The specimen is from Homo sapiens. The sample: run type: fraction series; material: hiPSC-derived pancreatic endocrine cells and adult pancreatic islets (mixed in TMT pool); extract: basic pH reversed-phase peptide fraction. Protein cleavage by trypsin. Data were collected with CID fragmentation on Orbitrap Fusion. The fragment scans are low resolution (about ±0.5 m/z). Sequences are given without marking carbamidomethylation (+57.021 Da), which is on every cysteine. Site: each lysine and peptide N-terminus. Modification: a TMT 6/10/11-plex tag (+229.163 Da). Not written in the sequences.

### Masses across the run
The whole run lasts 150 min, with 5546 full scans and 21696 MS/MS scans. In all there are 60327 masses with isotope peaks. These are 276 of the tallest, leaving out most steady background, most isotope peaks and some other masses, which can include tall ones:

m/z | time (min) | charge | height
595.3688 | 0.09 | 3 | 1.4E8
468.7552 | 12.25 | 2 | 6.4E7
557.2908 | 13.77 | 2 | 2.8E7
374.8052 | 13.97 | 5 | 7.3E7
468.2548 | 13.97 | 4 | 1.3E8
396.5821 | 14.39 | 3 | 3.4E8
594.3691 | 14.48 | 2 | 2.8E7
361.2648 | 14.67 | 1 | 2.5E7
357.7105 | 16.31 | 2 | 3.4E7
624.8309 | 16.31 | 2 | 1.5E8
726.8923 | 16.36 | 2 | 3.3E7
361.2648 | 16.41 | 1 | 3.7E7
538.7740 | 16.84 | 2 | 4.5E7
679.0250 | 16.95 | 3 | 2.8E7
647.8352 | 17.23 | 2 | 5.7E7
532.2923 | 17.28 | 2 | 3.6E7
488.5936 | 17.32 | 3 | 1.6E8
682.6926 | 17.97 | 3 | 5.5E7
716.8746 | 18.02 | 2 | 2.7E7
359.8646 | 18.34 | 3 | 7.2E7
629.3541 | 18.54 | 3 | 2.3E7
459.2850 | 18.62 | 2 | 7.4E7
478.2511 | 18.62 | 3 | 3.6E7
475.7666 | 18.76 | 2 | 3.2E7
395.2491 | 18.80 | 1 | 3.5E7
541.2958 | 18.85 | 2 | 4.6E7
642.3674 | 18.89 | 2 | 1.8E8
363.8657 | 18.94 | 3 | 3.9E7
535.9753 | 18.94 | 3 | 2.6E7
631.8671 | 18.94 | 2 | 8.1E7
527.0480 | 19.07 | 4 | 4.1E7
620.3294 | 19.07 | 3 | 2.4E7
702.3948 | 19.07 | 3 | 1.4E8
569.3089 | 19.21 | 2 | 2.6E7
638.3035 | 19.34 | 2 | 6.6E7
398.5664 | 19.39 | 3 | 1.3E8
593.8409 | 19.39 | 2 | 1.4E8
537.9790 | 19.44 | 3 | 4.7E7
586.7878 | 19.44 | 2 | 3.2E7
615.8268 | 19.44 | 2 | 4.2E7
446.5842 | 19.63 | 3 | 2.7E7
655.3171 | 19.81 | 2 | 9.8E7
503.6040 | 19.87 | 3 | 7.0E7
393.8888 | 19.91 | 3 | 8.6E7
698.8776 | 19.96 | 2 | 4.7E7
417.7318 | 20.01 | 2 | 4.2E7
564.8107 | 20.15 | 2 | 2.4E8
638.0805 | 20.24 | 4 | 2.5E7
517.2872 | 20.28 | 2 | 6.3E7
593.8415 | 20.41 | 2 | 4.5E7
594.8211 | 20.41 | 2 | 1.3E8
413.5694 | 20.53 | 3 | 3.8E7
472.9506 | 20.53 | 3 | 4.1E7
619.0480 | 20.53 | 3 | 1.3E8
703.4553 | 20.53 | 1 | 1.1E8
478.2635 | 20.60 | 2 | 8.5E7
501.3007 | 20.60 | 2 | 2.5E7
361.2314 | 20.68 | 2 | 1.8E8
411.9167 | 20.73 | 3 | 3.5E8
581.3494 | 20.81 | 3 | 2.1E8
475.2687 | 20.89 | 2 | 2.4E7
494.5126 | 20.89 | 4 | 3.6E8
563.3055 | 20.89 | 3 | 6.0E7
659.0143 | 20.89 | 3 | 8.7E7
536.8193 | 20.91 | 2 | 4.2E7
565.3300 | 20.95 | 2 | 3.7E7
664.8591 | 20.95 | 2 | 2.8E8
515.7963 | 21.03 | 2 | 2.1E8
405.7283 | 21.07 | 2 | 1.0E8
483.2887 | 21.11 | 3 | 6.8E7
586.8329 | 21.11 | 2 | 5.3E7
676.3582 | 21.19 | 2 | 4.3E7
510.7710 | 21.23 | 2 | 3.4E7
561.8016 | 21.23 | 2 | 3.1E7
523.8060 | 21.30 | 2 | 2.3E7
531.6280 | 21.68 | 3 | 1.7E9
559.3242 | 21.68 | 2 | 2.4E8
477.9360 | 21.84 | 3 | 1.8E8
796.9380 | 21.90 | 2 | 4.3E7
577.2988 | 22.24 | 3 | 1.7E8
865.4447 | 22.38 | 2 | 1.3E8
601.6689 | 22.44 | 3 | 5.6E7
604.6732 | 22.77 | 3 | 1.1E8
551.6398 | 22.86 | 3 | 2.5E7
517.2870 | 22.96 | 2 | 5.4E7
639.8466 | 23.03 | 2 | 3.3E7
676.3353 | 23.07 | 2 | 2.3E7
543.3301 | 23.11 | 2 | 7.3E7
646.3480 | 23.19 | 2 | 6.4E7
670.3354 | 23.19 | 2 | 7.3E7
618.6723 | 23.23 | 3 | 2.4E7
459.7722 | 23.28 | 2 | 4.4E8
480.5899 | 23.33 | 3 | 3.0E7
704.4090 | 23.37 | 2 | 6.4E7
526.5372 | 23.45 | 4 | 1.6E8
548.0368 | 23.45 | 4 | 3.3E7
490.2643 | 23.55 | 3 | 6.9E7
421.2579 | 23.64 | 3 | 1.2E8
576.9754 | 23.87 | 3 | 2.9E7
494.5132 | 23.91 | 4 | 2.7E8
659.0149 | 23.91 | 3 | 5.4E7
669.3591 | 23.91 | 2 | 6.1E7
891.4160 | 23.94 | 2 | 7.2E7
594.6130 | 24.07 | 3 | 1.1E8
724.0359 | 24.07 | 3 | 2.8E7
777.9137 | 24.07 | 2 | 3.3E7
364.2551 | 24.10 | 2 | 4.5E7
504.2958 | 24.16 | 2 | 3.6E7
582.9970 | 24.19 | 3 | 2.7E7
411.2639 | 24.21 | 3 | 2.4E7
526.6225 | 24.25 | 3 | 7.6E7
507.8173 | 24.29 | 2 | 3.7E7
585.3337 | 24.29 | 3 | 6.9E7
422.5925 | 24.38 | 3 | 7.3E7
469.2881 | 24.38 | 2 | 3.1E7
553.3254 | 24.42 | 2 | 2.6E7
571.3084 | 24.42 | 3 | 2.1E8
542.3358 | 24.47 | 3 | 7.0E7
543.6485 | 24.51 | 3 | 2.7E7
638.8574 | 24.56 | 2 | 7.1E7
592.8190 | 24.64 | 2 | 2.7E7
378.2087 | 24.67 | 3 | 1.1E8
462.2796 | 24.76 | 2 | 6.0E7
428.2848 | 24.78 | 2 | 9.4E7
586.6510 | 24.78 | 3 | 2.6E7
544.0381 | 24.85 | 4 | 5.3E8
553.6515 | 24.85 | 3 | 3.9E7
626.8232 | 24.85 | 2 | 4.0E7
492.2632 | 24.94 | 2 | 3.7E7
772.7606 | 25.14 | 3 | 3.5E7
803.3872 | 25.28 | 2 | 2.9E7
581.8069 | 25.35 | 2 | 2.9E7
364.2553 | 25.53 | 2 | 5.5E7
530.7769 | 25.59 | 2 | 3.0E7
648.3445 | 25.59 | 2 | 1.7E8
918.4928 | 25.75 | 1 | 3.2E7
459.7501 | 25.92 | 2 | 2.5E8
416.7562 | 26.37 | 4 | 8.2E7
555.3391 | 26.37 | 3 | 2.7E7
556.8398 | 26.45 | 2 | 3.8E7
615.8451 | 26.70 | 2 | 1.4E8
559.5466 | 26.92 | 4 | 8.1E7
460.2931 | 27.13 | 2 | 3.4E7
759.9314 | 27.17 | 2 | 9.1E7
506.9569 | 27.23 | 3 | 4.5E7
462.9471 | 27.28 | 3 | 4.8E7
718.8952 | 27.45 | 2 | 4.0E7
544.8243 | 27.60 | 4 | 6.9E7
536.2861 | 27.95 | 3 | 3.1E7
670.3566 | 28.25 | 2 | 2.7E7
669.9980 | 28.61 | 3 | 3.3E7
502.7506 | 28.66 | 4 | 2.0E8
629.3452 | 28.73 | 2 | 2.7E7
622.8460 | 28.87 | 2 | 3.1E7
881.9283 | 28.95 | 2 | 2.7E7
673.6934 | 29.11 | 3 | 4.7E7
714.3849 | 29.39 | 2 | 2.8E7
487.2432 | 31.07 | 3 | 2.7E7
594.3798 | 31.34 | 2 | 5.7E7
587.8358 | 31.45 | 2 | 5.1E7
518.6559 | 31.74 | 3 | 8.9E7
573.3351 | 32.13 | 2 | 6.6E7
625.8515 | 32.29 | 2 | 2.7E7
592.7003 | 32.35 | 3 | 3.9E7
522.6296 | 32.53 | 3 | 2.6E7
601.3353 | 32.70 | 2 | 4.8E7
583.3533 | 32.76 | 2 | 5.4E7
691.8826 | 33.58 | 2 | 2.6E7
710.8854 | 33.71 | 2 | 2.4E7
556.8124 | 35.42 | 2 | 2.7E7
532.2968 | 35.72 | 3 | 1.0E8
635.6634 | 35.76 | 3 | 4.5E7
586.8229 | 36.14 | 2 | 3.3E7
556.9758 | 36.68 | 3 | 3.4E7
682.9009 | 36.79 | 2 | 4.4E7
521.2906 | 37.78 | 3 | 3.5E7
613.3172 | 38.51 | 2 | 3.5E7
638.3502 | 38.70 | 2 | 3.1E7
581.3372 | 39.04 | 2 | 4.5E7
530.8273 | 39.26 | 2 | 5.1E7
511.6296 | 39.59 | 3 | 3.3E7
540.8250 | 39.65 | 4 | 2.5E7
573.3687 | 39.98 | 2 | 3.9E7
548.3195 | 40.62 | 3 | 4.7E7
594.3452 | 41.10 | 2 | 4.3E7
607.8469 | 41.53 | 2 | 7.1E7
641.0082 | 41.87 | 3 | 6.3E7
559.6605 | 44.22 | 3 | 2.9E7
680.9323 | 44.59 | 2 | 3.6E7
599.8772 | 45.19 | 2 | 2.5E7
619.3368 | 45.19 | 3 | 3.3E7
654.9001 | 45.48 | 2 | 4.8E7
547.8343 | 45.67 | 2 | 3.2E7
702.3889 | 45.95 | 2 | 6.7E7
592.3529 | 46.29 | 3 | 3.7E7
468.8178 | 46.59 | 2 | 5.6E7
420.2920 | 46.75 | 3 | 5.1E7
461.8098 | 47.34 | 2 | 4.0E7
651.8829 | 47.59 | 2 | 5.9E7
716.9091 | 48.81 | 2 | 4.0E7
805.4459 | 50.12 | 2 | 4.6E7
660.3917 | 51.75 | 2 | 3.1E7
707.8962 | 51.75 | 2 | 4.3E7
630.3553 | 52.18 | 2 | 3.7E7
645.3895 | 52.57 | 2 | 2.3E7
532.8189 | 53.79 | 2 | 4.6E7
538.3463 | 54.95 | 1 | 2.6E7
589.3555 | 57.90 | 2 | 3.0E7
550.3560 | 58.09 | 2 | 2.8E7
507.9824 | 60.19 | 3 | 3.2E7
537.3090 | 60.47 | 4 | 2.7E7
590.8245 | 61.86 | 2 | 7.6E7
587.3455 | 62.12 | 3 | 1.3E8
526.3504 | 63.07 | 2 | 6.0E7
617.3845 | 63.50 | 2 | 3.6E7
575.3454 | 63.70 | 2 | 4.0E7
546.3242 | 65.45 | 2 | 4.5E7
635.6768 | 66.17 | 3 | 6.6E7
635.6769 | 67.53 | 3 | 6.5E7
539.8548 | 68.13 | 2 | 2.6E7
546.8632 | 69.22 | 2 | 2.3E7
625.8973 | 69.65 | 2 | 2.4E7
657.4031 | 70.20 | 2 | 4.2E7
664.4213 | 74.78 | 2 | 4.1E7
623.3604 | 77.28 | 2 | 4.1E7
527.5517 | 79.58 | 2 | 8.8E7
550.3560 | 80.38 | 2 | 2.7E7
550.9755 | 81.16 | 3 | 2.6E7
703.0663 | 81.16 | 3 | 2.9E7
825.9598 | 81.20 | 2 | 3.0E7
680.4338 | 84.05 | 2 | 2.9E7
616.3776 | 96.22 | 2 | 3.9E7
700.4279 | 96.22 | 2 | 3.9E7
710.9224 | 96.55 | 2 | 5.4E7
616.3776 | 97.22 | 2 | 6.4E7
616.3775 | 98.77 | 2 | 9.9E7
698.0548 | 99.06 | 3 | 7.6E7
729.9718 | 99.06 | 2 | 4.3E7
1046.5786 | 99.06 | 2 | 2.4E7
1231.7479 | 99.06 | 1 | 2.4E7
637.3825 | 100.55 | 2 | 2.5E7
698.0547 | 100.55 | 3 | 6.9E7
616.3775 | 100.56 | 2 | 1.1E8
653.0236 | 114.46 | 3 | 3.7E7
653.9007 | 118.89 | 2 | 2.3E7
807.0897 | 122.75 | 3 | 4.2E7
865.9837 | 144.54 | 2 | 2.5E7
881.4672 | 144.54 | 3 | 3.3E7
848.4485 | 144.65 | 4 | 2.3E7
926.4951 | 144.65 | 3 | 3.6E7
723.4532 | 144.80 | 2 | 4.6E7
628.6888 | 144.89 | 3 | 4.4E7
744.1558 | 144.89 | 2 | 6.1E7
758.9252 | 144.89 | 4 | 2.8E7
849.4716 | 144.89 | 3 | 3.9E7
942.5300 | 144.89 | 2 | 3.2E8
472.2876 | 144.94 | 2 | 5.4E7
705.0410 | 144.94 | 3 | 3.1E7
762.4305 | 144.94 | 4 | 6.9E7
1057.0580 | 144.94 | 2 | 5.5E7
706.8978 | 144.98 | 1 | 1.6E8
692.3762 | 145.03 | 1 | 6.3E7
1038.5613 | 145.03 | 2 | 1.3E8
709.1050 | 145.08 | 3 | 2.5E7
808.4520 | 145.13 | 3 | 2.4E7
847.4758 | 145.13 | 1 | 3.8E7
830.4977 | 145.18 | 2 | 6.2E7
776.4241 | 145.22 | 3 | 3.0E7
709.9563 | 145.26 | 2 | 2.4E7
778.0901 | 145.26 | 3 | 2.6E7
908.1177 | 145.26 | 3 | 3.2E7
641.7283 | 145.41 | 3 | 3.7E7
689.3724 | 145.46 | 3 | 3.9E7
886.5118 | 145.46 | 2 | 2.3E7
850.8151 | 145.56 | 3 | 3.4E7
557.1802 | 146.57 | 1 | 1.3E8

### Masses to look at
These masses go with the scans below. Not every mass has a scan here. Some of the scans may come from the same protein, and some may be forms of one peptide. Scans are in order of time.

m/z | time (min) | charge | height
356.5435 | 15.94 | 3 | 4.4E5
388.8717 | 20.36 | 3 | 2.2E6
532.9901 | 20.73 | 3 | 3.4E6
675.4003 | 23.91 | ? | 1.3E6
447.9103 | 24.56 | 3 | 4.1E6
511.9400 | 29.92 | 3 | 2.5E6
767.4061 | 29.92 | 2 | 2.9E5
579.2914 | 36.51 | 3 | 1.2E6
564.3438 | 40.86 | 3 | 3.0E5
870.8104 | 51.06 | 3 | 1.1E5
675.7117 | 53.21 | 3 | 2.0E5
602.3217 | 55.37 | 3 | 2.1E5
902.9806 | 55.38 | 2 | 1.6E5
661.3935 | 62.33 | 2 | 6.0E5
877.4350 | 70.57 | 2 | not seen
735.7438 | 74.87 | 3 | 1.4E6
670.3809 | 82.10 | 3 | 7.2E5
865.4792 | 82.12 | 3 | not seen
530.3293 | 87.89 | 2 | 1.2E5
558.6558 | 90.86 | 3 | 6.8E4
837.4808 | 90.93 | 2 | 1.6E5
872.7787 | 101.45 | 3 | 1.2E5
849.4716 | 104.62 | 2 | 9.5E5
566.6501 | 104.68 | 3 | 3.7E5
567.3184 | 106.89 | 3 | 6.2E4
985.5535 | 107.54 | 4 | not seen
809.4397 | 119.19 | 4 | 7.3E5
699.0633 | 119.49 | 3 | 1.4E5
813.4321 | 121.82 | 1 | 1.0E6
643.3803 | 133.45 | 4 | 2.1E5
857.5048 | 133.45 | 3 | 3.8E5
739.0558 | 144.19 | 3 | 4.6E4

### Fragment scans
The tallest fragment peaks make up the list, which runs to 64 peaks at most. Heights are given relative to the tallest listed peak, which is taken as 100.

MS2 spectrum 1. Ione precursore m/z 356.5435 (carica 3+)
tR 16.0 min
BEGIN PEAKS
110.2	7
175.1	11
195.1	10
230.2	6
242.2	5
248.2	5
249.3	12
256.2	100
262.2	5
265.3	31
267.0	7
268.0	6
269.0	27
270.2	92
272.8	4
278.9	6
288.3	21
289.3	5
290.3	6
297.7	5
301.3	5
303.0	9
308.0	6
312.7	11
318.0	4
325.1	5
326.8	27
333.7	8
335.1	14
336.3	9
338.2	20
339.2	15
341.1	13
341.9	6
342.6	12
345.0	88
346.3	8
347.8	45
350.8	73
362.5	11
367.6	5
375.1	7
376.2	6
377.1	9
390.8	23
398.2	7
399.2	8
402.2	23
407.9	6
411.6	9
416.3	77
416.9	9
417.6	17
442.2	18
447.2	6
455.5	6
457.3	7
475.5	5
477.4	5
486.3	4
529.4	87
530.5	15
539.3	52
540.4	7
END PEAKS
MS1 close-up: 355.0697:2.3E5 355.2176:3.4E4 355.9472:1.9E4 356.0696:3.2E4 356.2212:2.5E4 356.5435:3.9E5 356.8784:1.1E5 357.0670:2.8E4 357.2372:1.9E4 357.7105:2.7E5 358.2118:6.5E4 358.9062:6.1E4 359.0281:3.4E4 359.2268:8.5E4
Peak labels: 175.1 (y1), 288.3 (y2), 416.3 (y3), 529.4 (y4), 265.3 (y4++), 333.7 (y5++), 362.5 (y6++), 402.2 (b2), 539.3 (b3), 326.8 (b4++), 390.8 (b5++), 398.2 (y3-H2O), 399.2 (y3-NH3), 270.2 (y2-H2O or b3++), 350.8 (p-H2O+++), 530.5 (y4 isotope), 540.4 (b3 isotope)
Rank 1: DGHLQLR, very high, 99%

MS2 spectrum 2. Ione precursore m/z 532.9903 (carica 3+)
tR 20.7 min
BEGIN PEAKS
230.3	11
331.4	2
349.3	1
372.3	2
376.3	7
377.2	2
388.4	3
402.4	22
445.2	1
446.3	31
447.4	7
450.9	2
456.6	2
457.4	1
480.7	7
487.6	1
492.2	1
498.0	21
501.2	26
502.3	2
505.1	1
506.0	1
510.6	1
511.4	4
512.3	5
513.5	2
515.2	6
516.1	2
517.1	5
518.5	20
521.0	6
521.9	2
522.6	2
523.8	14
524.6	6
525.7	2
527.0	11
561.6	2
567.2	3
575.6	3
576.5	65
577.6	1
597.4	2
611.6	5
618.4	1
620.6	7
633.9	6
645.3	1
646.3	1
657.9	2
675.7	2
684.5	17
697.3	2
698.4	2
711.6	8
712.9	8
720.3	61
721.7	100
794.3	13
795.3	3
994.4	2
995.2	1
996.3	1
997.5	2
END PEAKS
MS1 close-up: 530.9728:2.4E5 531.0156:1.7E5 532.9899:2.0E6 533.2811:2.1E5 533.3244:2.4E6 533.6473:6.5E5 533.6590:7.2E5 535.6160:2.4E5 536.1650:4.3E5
Peak labels: 376.3 (y1), 697.3 (y4), 794.3 (y5), 576.5 (y6++), 633.9 (y7++), 446.3 (b2), 402.4 (b3++), 611.6 (b7++), 523.8 (b5-H2O++ or b5-NH3++), 527.0 (p-H2O+++), 377.2 (y1 isotope), 795.3 (y5 isotope)
Rank 1: TDKPYSAK, very high, 98%

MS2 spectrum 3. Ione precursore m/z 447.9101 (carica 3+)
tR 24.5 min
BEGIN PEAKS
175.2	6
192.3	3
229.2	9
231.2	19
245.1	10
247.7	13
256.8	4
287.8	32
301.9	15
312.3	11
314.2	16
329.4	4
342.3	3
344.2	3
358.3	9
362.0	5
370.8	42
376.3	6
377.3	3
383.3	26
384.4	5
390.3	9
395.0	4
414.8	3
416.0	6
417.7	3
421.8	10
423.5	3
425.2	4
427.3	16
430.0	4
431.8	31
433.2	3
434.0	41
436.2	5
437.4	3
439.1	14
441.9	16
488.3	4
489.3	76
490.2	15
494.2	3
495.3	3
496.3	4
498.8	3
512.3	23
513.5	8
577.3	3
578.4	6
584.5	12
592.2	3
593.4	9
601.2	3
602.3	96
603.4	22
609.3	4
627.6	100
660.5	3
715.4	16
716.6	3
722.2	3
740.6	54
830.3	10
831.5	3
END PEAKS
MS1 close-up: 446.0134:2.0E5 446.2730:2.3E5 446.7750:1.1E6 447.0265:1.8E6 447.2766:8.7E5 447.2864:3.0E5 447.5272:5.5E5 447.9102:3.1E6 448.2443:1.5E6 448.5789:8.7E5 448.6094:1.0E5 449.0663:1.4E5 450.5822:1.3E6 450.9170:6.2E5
Peak labels: 175.2 (y1), 312.3 (y2), 383.3 (y3), 512.3 (y4), 256.8 (y4++), 627.6 (y5), 314.2 (y5++), 740.6 (y6), 370.8 (y6++), 427.3 (y7++), 390.3 (b1), 489.3 (b2), 602.3 (b3), 301.9 (b3++), 715.4 (b4), 358.3 (b4++), 830.3 (b5), 584.5 (b8++), 247.7 (y6+++ or y4-H2O++), 441.9 (p-H2O+++), 384.4 (y3 isotope), 490.2 (b2 isotope), 603.4 (b3 isotope), 716.6 (b4 isotope), 831.5 (b5 isotope)
Rank 1: CVIIDEAHR, very high, 99%

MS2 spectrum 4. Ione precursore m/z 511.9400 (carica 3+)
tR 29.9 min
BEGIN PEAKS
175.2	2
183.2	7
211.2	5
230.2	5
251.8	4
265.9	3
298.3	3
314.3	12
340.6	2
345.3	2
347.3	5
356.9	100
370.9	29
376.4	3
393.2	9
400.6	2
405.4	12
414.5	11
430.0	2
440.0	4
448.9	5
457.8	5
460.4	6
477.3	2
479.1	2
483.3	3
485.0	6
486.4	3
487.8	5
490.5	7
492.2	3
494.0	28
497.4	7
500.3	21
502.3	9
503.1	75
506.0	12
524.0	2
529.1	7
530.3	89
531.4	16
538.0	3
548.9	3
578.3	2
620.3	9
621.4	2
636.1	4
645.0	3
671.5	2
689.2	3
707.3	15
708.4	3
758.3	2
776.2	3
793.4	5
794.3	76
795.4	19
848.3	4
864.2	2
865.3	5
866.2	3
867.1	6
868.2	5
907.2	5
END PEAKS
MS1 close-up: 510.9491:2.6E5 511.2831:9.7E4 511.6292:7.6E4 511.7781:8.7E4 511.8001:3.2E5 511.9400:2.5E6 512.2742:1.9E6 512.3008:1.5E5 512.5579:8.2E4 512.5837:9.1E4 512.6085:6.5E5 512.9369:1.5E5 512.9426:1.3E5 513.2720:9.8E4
Peak labels: 175.2 (y1), 347.3 (y3), 460.4 (y4), 620.3 (y5), 707.3 (y6), 794.3 (y7), 503.1 (y9++), 393.2 (b1), 530.3 (b2), 314.3 (b3++), 370.9 (b4++), 414.5 (b5++), 457.8 (b6++), 538.0 (b7++), 405.4 (b5-H2O++), 502.3 (a2), 506.0 (p-H2O+++), 531.4 (b2 isotope), 621.4 (y5 isotope), 708.4 (y6 isotope), 795.4 (y7 isotope)
Rank 1: YHPLSSCLTAR, very high, 99%

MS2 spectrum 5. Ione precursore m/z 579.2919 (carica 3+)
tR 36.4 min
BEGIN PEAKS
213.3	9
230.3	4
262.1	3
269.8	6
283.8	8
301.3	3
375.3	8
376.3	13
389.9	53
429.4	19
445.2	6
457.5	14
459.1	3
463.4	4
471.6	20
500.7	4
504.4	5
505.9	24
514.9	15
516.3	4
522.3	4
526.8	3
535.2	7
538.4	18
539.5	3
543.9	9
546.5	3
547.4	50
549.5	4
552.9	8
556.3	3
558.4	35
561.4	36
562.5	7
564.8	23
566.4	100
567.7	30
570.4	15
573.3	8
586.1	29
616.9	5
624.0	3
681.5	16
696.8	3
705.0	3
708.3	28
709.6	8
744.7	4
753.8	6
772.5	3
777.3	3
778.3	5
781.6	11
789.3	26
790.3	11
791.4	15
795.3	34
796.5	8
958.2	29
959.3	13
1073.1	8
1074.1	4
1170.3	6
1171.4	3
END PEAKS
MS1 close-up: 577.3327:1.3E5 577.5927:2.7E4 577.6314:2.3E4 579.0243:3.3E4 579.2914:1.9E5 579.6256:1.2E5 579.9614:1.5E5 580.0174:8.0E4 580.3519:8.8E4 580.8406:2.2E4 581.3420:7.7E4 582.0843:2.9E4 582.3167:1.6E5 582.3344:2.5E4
Peak labels: 262.1 (y2), 375.3 (y3), 504.4 (y4), 561.4 (y5), 708.3 (y6), 795.3 (y7), 586.1 (y10++), 301.3 (b1), 429.4 (b2), 566.4 (b3), 283.8 (b3++), 389.9 (b5++), 471.6 (b6++), 514.9 (b7++), 616.9 (b9++), 681.5 (b10++), 781.6 (b12++), 505.9 (b7-H2O++), 538.4 (a3), 562.5 (y5 isotope), 796.5 (y7 isotope)
Rank 1: AQHPDYSFGELSR, very high, 99%

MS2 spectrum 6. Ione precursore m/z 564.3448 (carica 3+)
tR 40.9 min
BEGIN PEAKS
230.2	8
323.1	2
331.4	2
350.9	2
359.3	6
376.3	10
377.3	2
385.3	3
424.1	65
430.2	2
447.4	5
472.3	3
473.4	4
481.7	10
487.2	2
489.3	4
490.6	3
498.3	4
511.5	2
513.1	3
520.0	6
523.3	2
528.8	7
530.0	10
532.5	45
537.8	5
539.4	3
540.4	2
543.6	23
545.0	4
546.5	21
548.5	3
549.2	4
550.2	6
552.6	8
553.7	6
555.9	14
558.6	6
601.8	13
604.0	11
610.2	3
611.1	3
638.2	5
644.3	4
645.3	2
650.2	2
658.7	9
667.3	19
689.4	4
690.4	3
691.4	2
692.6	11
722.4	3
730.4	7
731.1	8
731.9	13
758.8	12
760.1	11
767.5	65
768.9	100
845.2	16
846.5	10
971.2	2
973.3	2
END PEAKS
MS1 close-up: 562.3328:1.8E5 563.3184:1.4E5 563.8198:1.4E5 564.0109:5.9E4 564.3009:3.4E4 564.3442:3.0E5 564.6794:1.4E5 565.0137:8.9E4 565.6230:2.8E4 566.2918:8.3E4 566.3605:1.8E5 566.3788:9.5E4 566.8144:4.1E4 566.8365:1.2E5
Peak labels: 376.3 (y1), 489.3 (y2), 846.5 (y3), 424.1 (y3++), 481.7 (y4++), 667.3 (y7++), 730.4 (b4), 845.2 (b5), 658.7 (b7++ or y7-NH3++), 377.3 (y1 isotope)
Rank 1: EIEEDKLK, very high, 99%

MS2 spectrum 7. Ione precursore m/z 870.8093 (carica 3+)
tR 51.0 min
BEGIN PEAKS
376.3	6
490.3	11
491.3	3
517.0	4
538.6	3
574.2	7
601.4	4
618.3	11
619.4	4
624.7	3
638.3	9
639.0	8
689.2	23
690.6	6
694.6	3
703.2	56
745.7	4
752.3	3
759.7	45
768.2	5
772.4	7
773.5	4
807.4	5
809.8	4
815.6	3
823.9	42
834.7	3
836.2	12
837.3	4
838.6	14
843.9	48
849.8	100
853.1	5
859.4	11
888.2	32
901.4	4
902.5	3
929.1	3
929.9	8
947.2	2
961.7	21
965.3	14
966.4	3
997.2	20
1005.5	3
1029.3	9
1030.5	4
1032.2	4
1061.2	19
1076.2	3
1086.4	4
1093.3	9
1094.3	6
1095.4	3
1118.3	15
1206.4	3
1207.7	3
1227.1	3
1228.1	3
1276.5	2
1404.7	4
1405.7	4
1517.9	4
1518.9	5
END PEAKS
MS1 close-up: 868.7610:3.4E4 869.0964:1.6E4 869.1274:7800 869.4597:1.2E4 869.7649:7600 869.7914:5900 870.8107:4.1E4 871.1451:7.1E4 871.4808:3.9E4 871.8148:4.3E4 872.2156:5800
Peak labels: 490.3 (y2), 618.3 (y3), 689.2 (y4), 836.2 (y5), 965.3 (y6), 1093.3 (y7), 1206.4 (y8), 638.3 (b7++), 1404.7 (b8), 703.2 (b8++), 1517.9 (b9), 759.7 (b9++), 823.9 (b10++), 888.2 (b11++), 961.7 (b12++), 997.2 (b13++), 1061.2 (b14++), 1118.3 (b15++), 491.3 (y2 isotope), 619.4 (y3 isotope), 837.3 (y5 isotope), 966.4 (y6 isotope), 1094.3 (y7 isotope), 1405.7 (b8 isotope), 1518.9 (b9 isotope)
Rank 1: KVFAQNEEIQEM[Oxidation]AQNK, very high, 99%

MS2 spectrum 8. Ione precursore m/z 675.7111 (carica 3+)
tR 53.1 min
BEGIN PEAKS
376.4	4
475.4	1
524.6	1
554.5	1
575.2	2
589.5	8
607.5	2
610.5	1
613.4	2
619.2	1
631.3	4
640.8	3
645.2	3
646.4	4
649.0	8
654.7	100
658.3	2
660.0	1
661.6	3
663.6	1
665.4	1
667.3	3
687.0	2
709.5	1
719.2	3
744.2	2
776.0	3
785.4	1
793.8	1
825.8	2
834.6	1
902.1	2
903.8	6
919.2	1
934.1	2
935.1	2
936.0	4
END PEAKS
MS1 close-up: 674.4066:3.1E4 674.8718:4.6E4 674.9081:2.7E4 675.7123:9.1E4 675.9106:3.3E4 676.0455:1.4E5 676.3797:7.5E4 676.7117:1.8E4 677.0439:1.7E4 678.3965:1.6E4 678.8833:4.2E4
Peak labels: 376.4 (y1), 589.5 (y3), 776.0 (b10++)
Rank 1: QLREYQELM[Oxidation]NVK, high, 90%

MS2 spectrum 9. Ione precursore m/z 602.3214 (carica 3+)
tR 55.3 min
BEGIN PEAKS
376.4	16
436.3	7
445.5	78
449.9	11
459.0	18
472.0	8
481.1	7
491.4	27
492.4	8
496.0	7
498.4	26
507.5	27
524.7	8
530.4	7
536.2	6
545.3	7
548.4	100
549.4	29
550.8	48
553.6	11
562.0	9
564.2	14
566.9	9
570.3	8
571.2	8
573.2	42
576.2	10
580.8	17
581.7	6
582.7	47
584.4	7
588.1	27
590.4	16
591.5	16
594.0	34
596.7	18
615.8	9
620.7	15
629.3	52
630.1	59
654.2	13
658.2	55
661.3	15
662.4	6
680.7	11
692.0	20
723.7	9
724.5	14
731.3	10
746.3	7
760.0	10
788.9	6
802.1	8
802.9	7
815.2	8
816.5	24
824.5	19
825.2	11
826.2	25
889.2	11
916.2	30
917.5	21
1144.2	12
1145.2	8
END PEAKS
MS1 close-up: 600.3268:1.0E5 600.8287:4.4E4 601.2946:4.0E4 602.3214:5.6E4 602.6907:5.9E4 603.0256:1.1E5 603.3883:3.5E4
Peak labels: 376.4 (y1), 491.4 (y2), 548.4 (y3), 661.3 (y4), 445.5 (y6++), 496.0 (y7++), 459.0 (b7++), 507.5 (b8++), 573.2 (b9++), 629.3 (b10++), 658.2 (b11++), 530.4 (y3-H2O), 436.3 (y6-H2O++), 449.9 (b7-H2O++), 498.4 (b8-H2O++), 596.7 (p-H2O+++), 492.4 (y2 isotope), 549.4 (y3 isotope), 662.4 (y4 isotope)
Rank 1: VGNGEETPMIGDK, very high, 99%

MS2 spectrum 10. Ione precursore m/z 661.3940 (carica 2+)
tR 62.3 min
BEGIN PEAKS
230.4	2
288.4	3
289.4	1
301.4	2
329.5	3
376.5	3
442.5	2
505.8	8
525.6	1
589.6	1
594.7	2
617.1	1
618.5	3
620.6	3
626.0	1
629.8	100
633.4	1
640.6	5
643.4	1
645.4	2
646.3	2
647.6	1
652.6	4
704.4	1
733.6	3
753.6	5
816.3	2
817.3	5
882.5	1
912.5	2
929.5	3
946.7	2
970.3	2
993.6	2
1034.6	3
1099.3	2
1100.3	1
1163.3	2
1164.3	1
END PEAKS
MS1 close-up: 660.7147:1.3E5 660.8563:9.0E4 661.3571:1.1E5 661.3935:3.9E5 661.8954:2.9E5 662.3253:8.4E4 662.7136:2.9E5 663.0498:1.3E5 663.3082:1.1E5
Peak labels: 376.5 (y1), 505.8 (y2), 618.5 (y3), 733.6 (y4), 946.7 (b6), 652.6 (p-H2O++)
Rank 1: M[Oxidation]VIDLEK, high, 85%

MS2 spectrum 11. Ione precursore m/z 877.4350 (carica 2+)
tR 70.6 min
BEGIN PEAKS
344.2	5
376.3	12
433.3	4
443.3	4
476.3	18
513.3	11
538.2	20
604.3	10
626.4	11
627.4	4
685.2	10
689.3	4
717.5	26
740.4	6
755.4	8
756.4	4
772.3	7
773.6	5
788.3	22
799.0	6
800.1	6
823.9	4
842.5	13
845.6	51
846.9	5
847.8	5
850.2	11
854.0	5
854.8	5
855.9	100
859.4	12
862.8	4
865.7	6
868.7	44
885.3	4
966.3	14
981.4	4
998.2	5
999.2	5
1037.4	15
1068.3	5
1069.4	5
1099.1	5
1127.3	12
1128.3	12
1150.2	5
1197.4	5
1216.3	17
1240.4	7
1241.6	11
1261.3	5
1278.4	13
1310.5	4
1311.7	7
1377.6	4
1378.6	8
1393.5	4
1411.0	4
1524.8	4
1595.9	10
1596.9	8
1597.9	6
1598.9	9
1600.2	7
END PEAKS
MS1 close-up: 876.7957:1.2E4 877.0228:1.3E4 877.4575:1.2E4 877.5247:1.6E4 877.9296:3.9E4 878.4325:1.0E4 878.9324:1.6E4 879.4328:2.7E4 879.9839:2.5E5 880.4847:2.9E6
Peak labels: 538.2 (y4), 740.4 (y6), 966.3 (y8), 1037.4 (y9), 1278.4 (y11), 1393.5 (y12), 476.3 (b2), 604.3 (b3), 717.5 (b4), 788.3 (b5), 885.3 (b6), 1216.3 (b9), 689.3 (a4), 868.7 (p-H2O++)
Rank 1: MDQIAPESDYSLR, very high, 99%

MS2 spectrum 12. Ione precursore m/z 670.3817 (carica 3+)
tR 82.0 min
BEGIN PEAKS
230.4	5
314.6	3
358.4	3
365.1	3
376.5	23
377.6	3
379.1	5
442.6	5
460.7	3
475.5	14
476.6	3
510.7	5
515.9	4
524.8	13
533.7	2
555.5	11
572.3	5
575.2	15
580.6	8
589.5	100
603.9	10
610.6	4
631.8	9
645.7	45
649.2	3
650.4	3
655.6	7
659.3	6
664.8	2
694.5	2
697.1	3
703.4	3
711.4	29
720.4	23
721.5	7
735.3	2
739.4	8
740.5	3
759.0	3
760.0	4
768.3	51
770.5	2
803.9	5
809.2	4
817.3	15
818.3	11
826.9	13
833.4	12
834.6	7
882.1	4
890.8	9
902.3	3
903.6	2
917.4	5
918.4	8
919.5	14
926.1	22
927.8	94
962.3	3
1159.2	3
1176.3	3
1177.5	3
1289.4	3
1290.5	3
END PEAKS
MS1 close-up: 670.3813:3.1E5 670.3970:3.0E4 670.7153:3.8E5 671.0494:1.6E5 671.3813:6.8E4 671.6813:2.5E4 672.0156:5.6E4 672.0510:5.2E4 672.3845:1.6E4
Relative to scan 8, the neutral mass is about 15.99 Da lighter. The peaks in common include scan 8's y1 and y3. Moved by the same mass, divided by the ion's charge: that scan's b10++ to 768.3.
Peak labels: 376.5 (y1), 475.5 (y2), 589.5 (y3), 720.4 (y4), 833.4 (y5), 826.9 (y11++), 919.5 (b5), 524.8 (b6++), 645.7 (b8++), 768.3 (b10++), 703.4 (y4-NH3), 739.4 (b4-NH3), 817.3 (b11++ or y11-H2O++), 377.6 (y1 isotope), 476.6 (y2 isotope), 721.5 (y4 isotope), 740.5 (b4-NH3 isotope)
Rank 1: QLREYQELMNVK, very high, 99%

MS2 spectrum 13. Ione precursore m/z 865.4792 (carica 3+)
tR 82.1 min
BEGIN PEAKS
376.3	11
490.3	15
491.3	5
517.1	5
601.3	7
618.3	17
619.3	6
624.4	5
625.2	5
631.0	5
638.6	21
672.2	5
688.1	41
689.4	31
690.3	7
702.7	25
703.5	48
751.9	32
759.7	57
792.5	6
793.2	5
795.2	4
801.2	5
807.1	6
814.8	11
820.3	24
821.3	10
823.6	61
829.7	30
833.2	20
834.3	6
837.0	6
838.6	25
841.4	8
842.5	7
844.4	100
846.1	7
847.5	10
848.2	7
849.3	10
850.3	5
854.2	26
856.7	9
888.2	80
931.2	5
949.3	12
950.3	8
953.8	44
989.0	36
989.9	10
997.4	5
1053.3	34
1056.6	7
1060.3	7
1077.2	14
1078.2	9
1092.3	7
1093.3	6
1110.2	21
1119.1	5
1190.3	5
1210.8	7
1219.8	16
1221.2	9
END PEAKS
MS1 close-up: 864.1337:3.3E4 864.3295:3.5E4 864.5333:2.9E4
Compared with scan 7, this peptide measures about 15.99 Da lighter. Recurring here: that scan's b7++, b8++, b9++, b10++, b11++, y2, y3 and y4. Shifted by that mass, divided by the ion's charge: that scan's b12++ to 953.8, b13++ to 989.0, b14++ to 1053.3, b15++ to 1110.2, y5 to 820.3.
Peak labels: 376.3 (y1), 490.3 (y2), 618.3 (y3), 689.4 (y4), 820.3 (y5), 949.3 (y6), 1077.2 (y7), 1190.3 (y8), 846.1 (y12++), 638.6 (b7++), 702.7 (b8++), 759.7 (b9++), 823.6 (b10++), 888.2 (b11++), 953.8 (b12++), 989.0 (b13++), 1053.3 (b14++), 1110.2 (b15++), 601.3 (y3-NH3), 672.2 (y4-NH3), 814.8 (b10-NH3++ or b10-H2O++), 491.3 (y2 isotope), 619.3 (y3 isotope), 690.3 (y4 isotope), 821.3 (y5 isotope), 950.3 (y6 isotope), 1078.2 (y7 isotope)
Rank 1: KVFAQNEEIQEMAQNK, very high, 99%

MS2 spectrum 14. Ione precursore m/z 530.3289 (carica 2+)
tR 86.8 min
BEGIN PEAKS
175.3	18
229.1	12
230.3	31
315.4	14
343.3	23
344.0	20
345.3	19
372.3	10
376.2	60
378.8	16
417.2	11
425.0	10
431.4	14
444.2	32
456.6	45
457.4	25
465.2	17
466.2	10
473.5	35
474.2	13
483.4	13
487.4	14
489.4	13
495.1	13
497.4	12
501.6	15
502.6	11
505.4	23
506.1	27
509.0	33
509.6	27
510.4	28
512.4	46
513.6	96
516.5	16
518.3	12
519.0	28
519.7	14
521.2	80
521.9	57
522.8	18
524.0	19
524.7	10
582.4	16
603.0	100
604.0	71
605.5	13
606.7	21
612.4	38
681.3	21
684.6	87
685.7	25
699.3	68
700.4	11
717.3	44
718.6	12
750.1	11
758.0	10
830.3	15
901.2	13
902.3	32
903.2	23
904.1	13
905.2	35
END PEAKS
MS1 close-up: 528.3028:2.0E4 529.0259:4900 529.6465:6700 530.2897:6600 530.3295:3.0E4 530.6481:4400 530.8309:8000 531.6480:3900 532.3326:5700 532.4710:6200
Peak labels: 717.3 (y6), 343.3 (b1), 612.4 (b4), 699.3 (b5), 681.3 (b5-H2O), 521.2 (p-H2O++), 700.4 (b5 isotope)
Rank 1: LLGVSWR, moderate, 80%

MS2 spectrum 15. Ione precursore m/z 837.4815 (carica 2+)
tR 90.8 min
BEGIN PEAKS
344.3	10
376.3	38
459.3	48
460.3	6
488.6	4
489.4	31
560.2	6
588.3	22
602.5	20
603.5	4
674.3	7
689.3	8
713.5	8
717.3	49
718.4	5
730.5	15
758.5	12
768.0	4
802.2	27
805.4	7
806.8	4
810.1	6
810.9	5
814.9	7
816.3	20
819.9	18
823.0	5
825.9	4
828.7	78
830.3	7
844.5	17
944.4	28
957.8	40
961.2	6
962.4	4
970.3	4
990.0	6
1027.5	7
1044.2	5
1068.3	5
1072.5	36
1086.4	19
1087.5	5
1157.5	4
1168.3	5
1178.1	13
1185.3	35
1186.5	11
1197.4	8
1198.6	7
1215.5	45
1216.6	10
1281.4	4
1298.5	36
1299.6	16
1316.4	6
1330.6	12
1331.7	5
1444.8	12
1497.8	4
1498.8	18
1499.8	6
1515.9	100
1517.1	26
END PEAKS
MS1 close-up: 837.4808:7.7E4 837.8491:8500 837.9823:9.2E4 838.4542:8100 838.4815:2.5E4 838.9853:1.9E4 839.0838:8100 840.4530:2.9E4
Peak labels: 376.3 (y1), 489.4 (y2), 602.5 (y3), 730.5 (y4), 844.5 (y5), 957.8 (y6), 1086.4 (y7), 1215.5 (y8), 1330.6 (y9), 344.3 (b1), 459.3 (b2), 588.3 (b3), 717.3 (b4), 830.3 (b5), 944.4 (b6), 1072.5 (b7), 1185.3 (b8), 1298.5 (b9), 713.5 (y4-NH3), 560.2 (a3), 689.3 (a4), 1157.5 (a8), 828.7 (p-H2O++), 460.3 (b2 isotope), 603.5 (y3 isotope), 718.4 (b4 isotope), 1087.5 (y7 isotope), 1186.5 (b8 isotope), 1216.6 (y8 isotope), 1299.6 (b9 isotope), 1331.7 (y9 isotope)
Rank 1: NDEELNQLLK, very high, 99%

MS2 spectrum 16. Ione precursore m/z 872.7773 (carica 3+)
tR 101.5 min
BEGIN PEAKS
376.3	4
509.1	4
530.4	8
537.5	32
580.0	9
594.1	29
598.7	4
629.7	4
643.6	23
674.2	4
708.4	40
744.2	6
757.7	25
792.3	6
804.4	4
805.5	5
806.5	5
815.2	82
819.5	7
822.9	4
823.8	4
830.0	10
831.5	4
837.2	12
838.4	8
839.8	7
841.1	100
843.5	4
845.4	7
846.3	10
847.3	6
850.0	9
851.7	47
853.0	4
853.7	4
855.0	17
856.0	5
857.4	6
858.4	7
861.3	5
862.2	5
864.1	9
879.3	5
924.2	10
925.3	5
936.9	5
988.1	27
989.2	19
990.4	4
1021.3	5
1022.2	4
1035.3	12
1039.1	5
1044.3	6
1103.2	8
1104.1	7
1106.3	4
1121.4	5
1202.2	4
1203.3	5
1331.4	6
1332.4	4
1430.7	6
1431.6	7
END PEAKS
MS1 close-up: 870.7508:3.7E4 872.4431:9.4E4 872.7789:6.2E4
Peak labels: 744.2 (y6), 988.1 (y8), 1103.2 (y9), 1202.2 (y10), 1331.4 (y11), 580.0 (y15+++), 879.3 (b6), 537.5 (b8++), 594.1 (b9++), 643.6 (b10++), 708.4 (b11++), 757.7 (b12++), 815.2 (b13++), 936.9 (b15++), 862.2 (b6-NH3), 1035.3 (b17-NH3++ or b17-H2O++), 989.2 (y8 isotope), 1104.1 (y9 isotope), 1332.4 (y11 isotope)
Rank 1: QYGTISHGIVEVDPM[Oxidation]LTPEER, very high, 99%

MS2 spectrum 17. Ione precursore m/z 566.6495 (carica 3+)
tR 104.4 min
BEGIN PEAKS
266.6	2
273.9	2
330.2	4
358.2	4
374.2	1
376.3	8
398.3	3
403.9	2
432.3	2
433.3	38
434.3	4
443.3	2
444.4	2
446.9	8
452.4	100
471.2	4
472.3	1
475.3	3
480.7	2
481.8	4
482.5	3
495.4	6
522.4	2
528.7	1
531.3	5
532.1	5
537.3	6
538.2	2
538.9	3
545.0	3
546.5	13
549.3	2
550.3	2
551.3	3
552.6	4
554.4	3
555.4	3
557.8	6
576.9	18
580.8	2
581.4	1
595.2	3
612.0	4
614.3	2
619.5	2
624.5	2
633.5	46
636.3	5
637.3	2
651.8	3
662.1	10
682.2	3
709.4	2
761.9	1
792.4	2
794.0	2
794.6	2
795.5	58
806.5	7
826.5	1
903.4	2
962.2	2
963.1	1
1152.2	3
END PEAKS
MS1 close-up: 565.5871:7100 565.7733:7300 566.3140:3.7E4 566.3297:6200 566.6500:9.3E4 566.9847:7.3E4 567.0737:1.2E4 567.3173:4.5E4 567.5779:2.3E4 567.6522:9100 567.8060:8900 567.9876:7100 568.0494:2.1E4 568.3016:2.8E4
Peak labels: 376.3 (y1), 433.3 (y2), 546.5 (y3), 806.5 (y5), 452.4 (y6++), 682.2 (b3), 795.5 (b4), 446.9 (b5++), 495.4 (b6++), 576.9 (b7++), 633.5 (b8++), 662.1 (b9++), 434.3 (y2 isotope)
Rank 1: YCELPPYLGK, very high, 99%

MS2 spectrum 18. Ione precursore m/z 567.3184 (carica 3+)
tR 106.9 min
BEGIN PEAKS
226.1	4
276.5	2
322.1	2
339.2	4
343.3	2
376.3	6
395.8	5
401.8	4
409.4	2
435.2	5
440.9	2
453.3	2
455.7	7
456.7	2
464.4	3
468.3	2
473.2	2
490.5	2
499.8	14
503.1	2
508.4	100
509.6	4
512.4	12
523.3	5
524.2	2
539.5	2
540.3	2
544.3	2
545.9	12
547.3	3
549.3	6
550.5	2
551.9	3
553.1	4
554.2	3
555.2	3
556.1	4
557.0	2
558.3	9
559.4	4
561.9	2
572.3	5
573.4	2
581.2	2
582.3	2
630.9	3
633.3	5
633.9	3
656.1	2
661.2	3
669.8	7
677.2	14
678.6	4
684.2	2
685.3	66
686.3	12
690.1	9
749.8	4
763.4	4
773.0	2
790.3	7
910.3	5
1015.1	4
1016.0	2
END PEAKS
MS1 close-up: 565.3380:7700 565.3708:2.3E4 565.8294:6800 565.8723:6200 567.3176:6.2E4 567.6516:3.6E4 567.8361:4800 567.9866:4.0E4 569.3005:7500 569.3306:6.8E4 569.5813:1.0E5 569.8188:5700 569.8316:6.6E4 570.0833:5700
Peak labels: 435.2 (y3), 677.2 (y5), 790.3 (y6), 508.4 (y8++), 572.3 (b3), 685.3 (b4), 455.7 (b6++), 512.4 (b7++), 633.3 (b9++), 690.1 (b10++), 763.4 (b11++), 499.8 (y8-NH3++), 573.4 (b3 isotope), 686.3 (b4 isotope)
Rank 1: NVEIPQLNQLM[Oxidation]R, very high, 99%

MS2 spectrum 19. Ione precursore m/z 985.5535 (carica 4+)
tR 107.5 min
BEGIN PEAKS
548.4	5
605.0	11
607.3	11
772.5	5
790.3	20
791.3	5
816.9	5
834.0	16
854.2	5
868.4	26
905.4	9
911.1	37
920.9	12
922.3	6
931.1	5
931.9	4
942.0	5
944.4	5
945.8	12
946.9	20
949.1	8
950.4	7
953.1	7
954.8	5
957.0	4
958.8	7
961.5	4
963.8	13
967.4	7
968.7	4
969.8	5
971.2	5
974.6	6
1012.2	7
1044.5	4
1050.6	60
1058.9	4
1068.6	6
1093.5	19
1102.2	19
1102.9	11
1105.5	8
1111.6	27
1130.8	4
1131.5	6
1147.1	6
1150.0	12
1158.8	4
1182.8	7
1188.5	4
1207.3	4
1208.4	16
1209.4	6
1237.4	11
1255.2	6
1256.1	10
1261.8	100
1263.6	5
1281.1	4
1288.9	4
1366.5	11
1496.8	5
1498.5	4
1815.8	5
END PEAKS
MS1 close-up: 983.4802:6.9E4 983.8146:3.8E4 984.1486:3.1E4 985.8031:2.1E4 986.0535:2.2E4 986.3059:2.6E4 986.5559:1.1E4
Peak labels: 548.4 (y3), 790.3 (y5), 905.4 (y6), 816.9 (y10++), 945.8 (y12++), 1102.2 (y15++), 1281.1 (y16++), 1366.5 (y18++), 911.1 (y18+++), 1111.6 (y21+++), 1150.0 (y22+++), 607.3 (b3), 1093.5 (b5), 1208.4 (b6), 605.0 (b6++), 868.4 (b9++), 1050.6 (b19+++), 772.5 (y5-H2O), 1815.8 (b10-NH3), 791.3 (y5 isotope), 1209.4 (b6 isotope)
Rank 1: YVDEKDVAKPSEEEQKELDEITAK, very high, 99%

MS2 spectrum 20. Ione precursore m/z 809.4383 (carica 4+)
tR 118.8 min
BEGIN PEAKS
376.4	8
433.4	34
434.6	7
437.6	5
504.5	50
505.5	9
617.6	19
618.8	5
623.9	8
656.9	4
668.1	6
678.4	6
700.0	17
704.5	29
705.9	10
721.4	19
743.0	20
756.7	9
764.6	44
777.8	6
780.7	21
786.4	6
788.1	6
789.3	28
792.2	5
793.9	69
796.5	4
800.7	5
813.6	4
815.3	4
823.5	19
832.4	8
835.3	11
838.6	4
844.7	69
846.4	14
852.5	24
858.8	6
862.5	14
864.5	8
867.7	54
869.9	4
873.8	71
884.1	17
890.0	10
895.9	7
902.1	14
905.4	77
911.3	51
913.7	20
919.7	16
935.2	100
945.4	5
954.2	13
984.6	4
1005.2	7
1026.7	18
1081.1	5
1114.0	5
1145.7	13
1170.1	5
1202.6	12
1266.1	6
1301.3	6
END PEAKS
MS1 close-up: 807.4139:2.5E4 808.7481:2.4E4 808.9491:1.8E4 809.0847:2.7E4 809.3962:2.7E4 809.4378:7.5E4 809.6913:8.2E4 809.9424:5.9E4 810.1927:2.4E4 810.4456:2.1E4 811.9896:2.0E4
Peak labels: 376.4 (y1), 433.4 (y2), 504.5 (y3), 617.6 (y4), 704.5 (y5), 862.5 (y11++), 437.6 (b6++), 700.0 (b10++), 756.7 (b11++), 935.2 (b12++), 721.4 (b14+++), 1145.7 (b15++), 844.7 (b17+++), 873.8 (b18+++), 911.3 (b19+++), 954.2 (b21+++), 434.6 (y2 isotope), 505.5 (y3 isotope)
Rank 1: SRAEAESM[Oxidation]YQIKYEELQSLAGK, very high, 99%

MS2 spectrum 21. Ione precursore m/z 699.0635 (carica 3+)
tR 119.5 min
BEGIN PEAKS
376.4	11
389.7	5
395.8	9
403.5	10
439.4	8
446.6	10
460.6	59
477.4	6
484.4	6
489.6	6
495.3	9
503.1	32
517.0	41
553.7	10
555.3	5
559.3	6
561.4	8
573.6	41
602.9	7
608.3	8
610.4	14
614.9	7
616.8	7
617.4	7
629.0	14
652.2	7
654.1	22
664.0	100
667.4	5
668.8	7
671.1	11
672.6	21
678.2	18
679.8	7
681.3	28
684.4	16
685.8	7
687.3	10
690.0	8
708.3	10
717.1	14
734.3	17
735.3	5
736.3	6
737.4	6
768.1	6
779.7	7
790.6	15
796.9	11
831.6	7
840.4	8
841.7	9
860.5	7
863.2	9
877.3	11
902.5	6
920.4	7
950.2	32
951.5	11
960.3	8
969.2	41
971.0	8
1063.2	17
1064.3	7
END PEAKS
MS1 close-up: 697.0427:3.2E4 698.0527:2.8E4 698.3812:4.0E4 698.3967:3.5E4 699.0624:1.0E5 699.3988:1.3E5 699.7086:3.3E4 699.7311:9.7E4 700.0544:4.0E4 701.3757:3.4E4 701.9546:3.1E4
Peak labels: 503.1 (y4), 863.2 (y7), 950.2 (y8), 1063.2 (y9), 460.6 (b4++), 517.0 (b5++), 573.6 (b6++), 616.8 (b7++), 796.9 (b10++), 840.4 (b11++), 559.3 (a1), 681.3 (y12++ or b8++), 717.1 (y6-NH3 or b9++), 734.3 (b2 or y6), 1064.3 (y9 isotope)
Rank 1: KFANILSEACSLQR, very high, 99%

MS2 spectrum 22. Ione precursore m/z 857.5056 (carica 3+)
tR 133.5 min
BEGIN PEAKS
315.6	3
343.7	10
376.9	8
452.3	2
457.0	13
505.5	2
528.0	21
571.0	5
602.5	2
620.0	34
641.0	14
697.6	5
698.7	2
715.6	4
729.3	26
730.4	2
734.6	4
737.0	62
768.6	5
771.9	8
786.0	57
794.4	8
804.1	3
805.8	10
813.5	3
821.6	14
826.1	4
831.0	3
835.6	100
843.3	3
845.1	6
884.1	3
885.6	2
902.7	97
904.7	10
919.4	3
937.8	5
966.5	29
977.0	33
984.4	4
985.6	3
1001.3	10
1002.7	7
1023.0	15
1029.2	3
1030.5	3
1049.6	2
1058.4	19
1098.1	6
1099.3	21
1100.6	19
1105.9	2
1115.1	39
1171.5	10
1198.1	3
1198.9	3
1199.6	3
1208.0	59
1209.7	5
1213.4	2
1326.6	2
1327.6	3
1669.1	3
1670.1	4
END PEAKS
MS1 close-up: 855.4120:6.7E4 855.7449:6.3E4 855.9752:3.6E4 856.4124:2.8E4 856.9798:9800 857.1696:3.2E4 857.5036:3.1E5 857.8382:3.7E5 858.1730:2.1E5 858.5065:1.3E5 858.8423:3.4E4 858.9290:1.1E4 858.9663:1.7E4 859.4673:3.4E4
Peak labels: 505.5 (y2), 734.6 (y4), 805.8 (y5), 902.7 (y6), 794.4 (y10++), 937.8 (y13++), 966.5 (y14++), 1023.0 (y15++), 1058.4 (y16++), 343.7 (b1), 697.6 (b5), 768.6 (b6), 729.3 (b10++), 1669.1 (b12), 919.4 (b14++), 977.0 (b15++), 1105.9 (y17-H2O++), 315.6 (a1), 1115.1 (y17++ or y8), 698.7 (b5 isotope), 1670.1 (b12 isotope)
Rank 1: ILAIGASEDKLVPADNEK, very high, 99%

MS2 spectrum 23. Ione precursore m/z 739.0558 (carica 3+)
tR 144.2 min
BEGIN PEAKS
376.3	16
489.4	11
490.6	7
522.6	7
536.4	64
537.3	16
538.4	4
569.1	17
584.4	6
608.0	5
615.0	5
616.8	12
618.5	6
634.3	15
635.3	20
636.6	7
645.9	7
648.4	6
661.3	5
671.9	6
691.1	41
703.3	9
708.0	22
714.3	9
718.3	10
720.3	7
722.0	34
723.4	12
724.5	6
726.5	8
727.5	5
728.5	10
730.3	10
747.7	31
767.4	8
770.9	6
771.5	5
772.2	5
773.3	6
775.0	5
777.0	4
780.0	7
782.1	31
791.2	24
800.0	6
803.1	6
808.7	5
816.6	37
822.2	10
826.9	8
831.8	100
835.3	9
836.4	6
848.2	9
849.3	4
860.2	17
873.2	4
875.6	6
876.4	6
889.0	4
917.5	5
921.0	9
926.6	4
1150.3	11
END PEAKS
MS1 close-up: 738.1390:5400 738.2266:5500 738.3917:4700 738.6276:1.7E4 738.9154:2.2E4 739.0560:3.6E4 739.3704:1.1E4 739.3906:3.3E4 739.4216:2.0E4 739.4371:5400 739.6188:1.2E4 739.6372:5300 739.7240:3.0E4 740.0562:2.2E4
Peak labels: 376.3 (y1), 536.4 (y2), 635.3 (y3), 835.3 (y5), 720.3 (b4), 848.2 (b5), 634.3 (b10++), 691.1 (b11++), 747.7 (b12++), 791.2 (b13++), 917.5 (b6-H2O), 782.1 (b13-H2O++), 569.1 (y8++ or b9++), 537.3 (y2 isotope), 836.4 (y5 isotope), 849.3 (b5 isotope)
Rank 1: FDEVQSSGGMILSVCK, very high, 99%

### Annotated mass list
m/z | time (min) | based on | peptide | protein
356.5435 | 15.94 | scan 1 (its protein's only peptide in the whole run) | DGHLQLR | P4HTM (rests on one peptide)
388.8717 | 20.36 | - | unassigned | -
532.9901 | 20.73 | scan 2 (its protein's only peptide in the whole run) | TDKPYSAK | CLDN4 (rests on one peptide)
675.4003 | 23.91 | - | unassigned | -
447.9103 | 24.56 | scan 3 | CVIIDEAHR | CHD6 (or a close relative)
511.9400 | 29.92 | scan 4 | YHPLSSCLTAR | MMS19
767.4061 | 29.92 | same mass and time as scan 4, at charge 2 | YHPLSSCLTAR | MMS19
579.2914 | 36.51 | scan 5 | AQHPDYSFGELSR | PBRM1
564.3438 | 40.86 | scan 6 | EIEEDKLK | PBRM1
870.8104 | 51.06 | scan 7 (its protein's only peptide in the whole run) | KVFAQNEEIQEM[Oxidation]AQNK | AGR3 (rests on one peptide)
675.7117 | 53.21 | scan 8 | QLREYQELM[Oxidation]NVK | KRT8 (or a close relative)
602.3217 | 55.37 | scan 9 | VGNGEETPMIGDK | FKBP5
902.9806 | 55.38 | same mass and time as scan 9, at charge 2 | VGNGEETPMIGDK | FKBP5
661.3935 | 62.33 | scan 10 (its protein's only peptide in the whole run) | M[Oxidation]VIDLEK | SYF2 (rests on one peptide)
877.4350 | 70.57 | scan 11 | MDQIAPESDYSLR | MORC3
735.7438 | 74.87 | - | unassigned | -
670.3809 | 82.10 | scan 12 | QLREYQELMNVK | KRT8 (or a close relative)
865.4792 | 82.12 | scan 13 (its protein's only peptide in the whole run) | KVFAQNEEIQEMAQNK | AGR3 (rests on one peptide)
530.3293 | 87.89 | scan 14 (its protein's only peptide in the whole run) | LLGVSWR (uncertain) | TEX10, if the peptide is right (rests on one peptide)
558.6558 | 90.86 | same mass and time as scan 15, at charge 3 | NDEELNQLLK | MACROH2A2 (or a close relative)
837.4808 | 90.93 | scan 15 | NDEELNQLLK | MACROH2A2 (or a close relative)
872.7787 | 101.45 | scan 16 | QYGTISHGIVEVDPM[Oxidation]LTPEER | APLP2
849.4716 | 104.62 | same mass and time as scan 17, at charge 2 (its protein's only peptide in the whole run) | YCELPPYLGK | GDPD1 (rests on one peptide)
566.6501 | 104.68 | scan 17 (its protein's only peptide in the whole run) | YCELPPYLGK | GDPD1 (rests on one peptide)
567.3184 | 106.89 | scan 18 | NVEIPQLNQLM[Oxidation]R | MMS19
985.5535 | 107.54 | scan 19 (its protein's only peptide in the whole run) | YVDEKDVAKPSEEEQKELDEITAK | CDC40 (rests on one peptide)
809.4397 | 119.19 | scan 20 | SRAEAESM[Oxidation]YQIKYEELQSLAGK | KRT8 (or a close relative)
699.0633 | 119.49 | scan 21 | KFANILSEACSLQR | ACSM3
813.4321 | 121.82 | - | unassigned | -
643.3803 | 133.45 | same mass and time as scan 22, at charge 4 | ILAIGASEDKLVPADNEK | DLAT
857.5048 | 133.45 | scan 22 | ILAIGASEDKLVPADNEK | DLAT
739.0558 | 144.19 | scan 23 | FDEVQSSGGMILSVCK | CLASP2

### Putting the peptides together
- Scans 4 and 18: 2 peptides of MMS19 nucleotide excision repair protein homolog (MMS19, Q96T76). These scans cover residues 728-739 and 813-823 of its 1030 residues.
- Scans 5 and 6: 2 peptides of Protein polybromo-1 (PBRM1, Q86U86). These scans cover residues 913-920 and 1399-1411 of its 1689 residues.
- Scans 8, 12 and 20: 2 peptides of Keratin, type II cytoskeletal 8 (KRT8, P05787). These scans cover residues 274-295 and 370-381 of its 483 residues.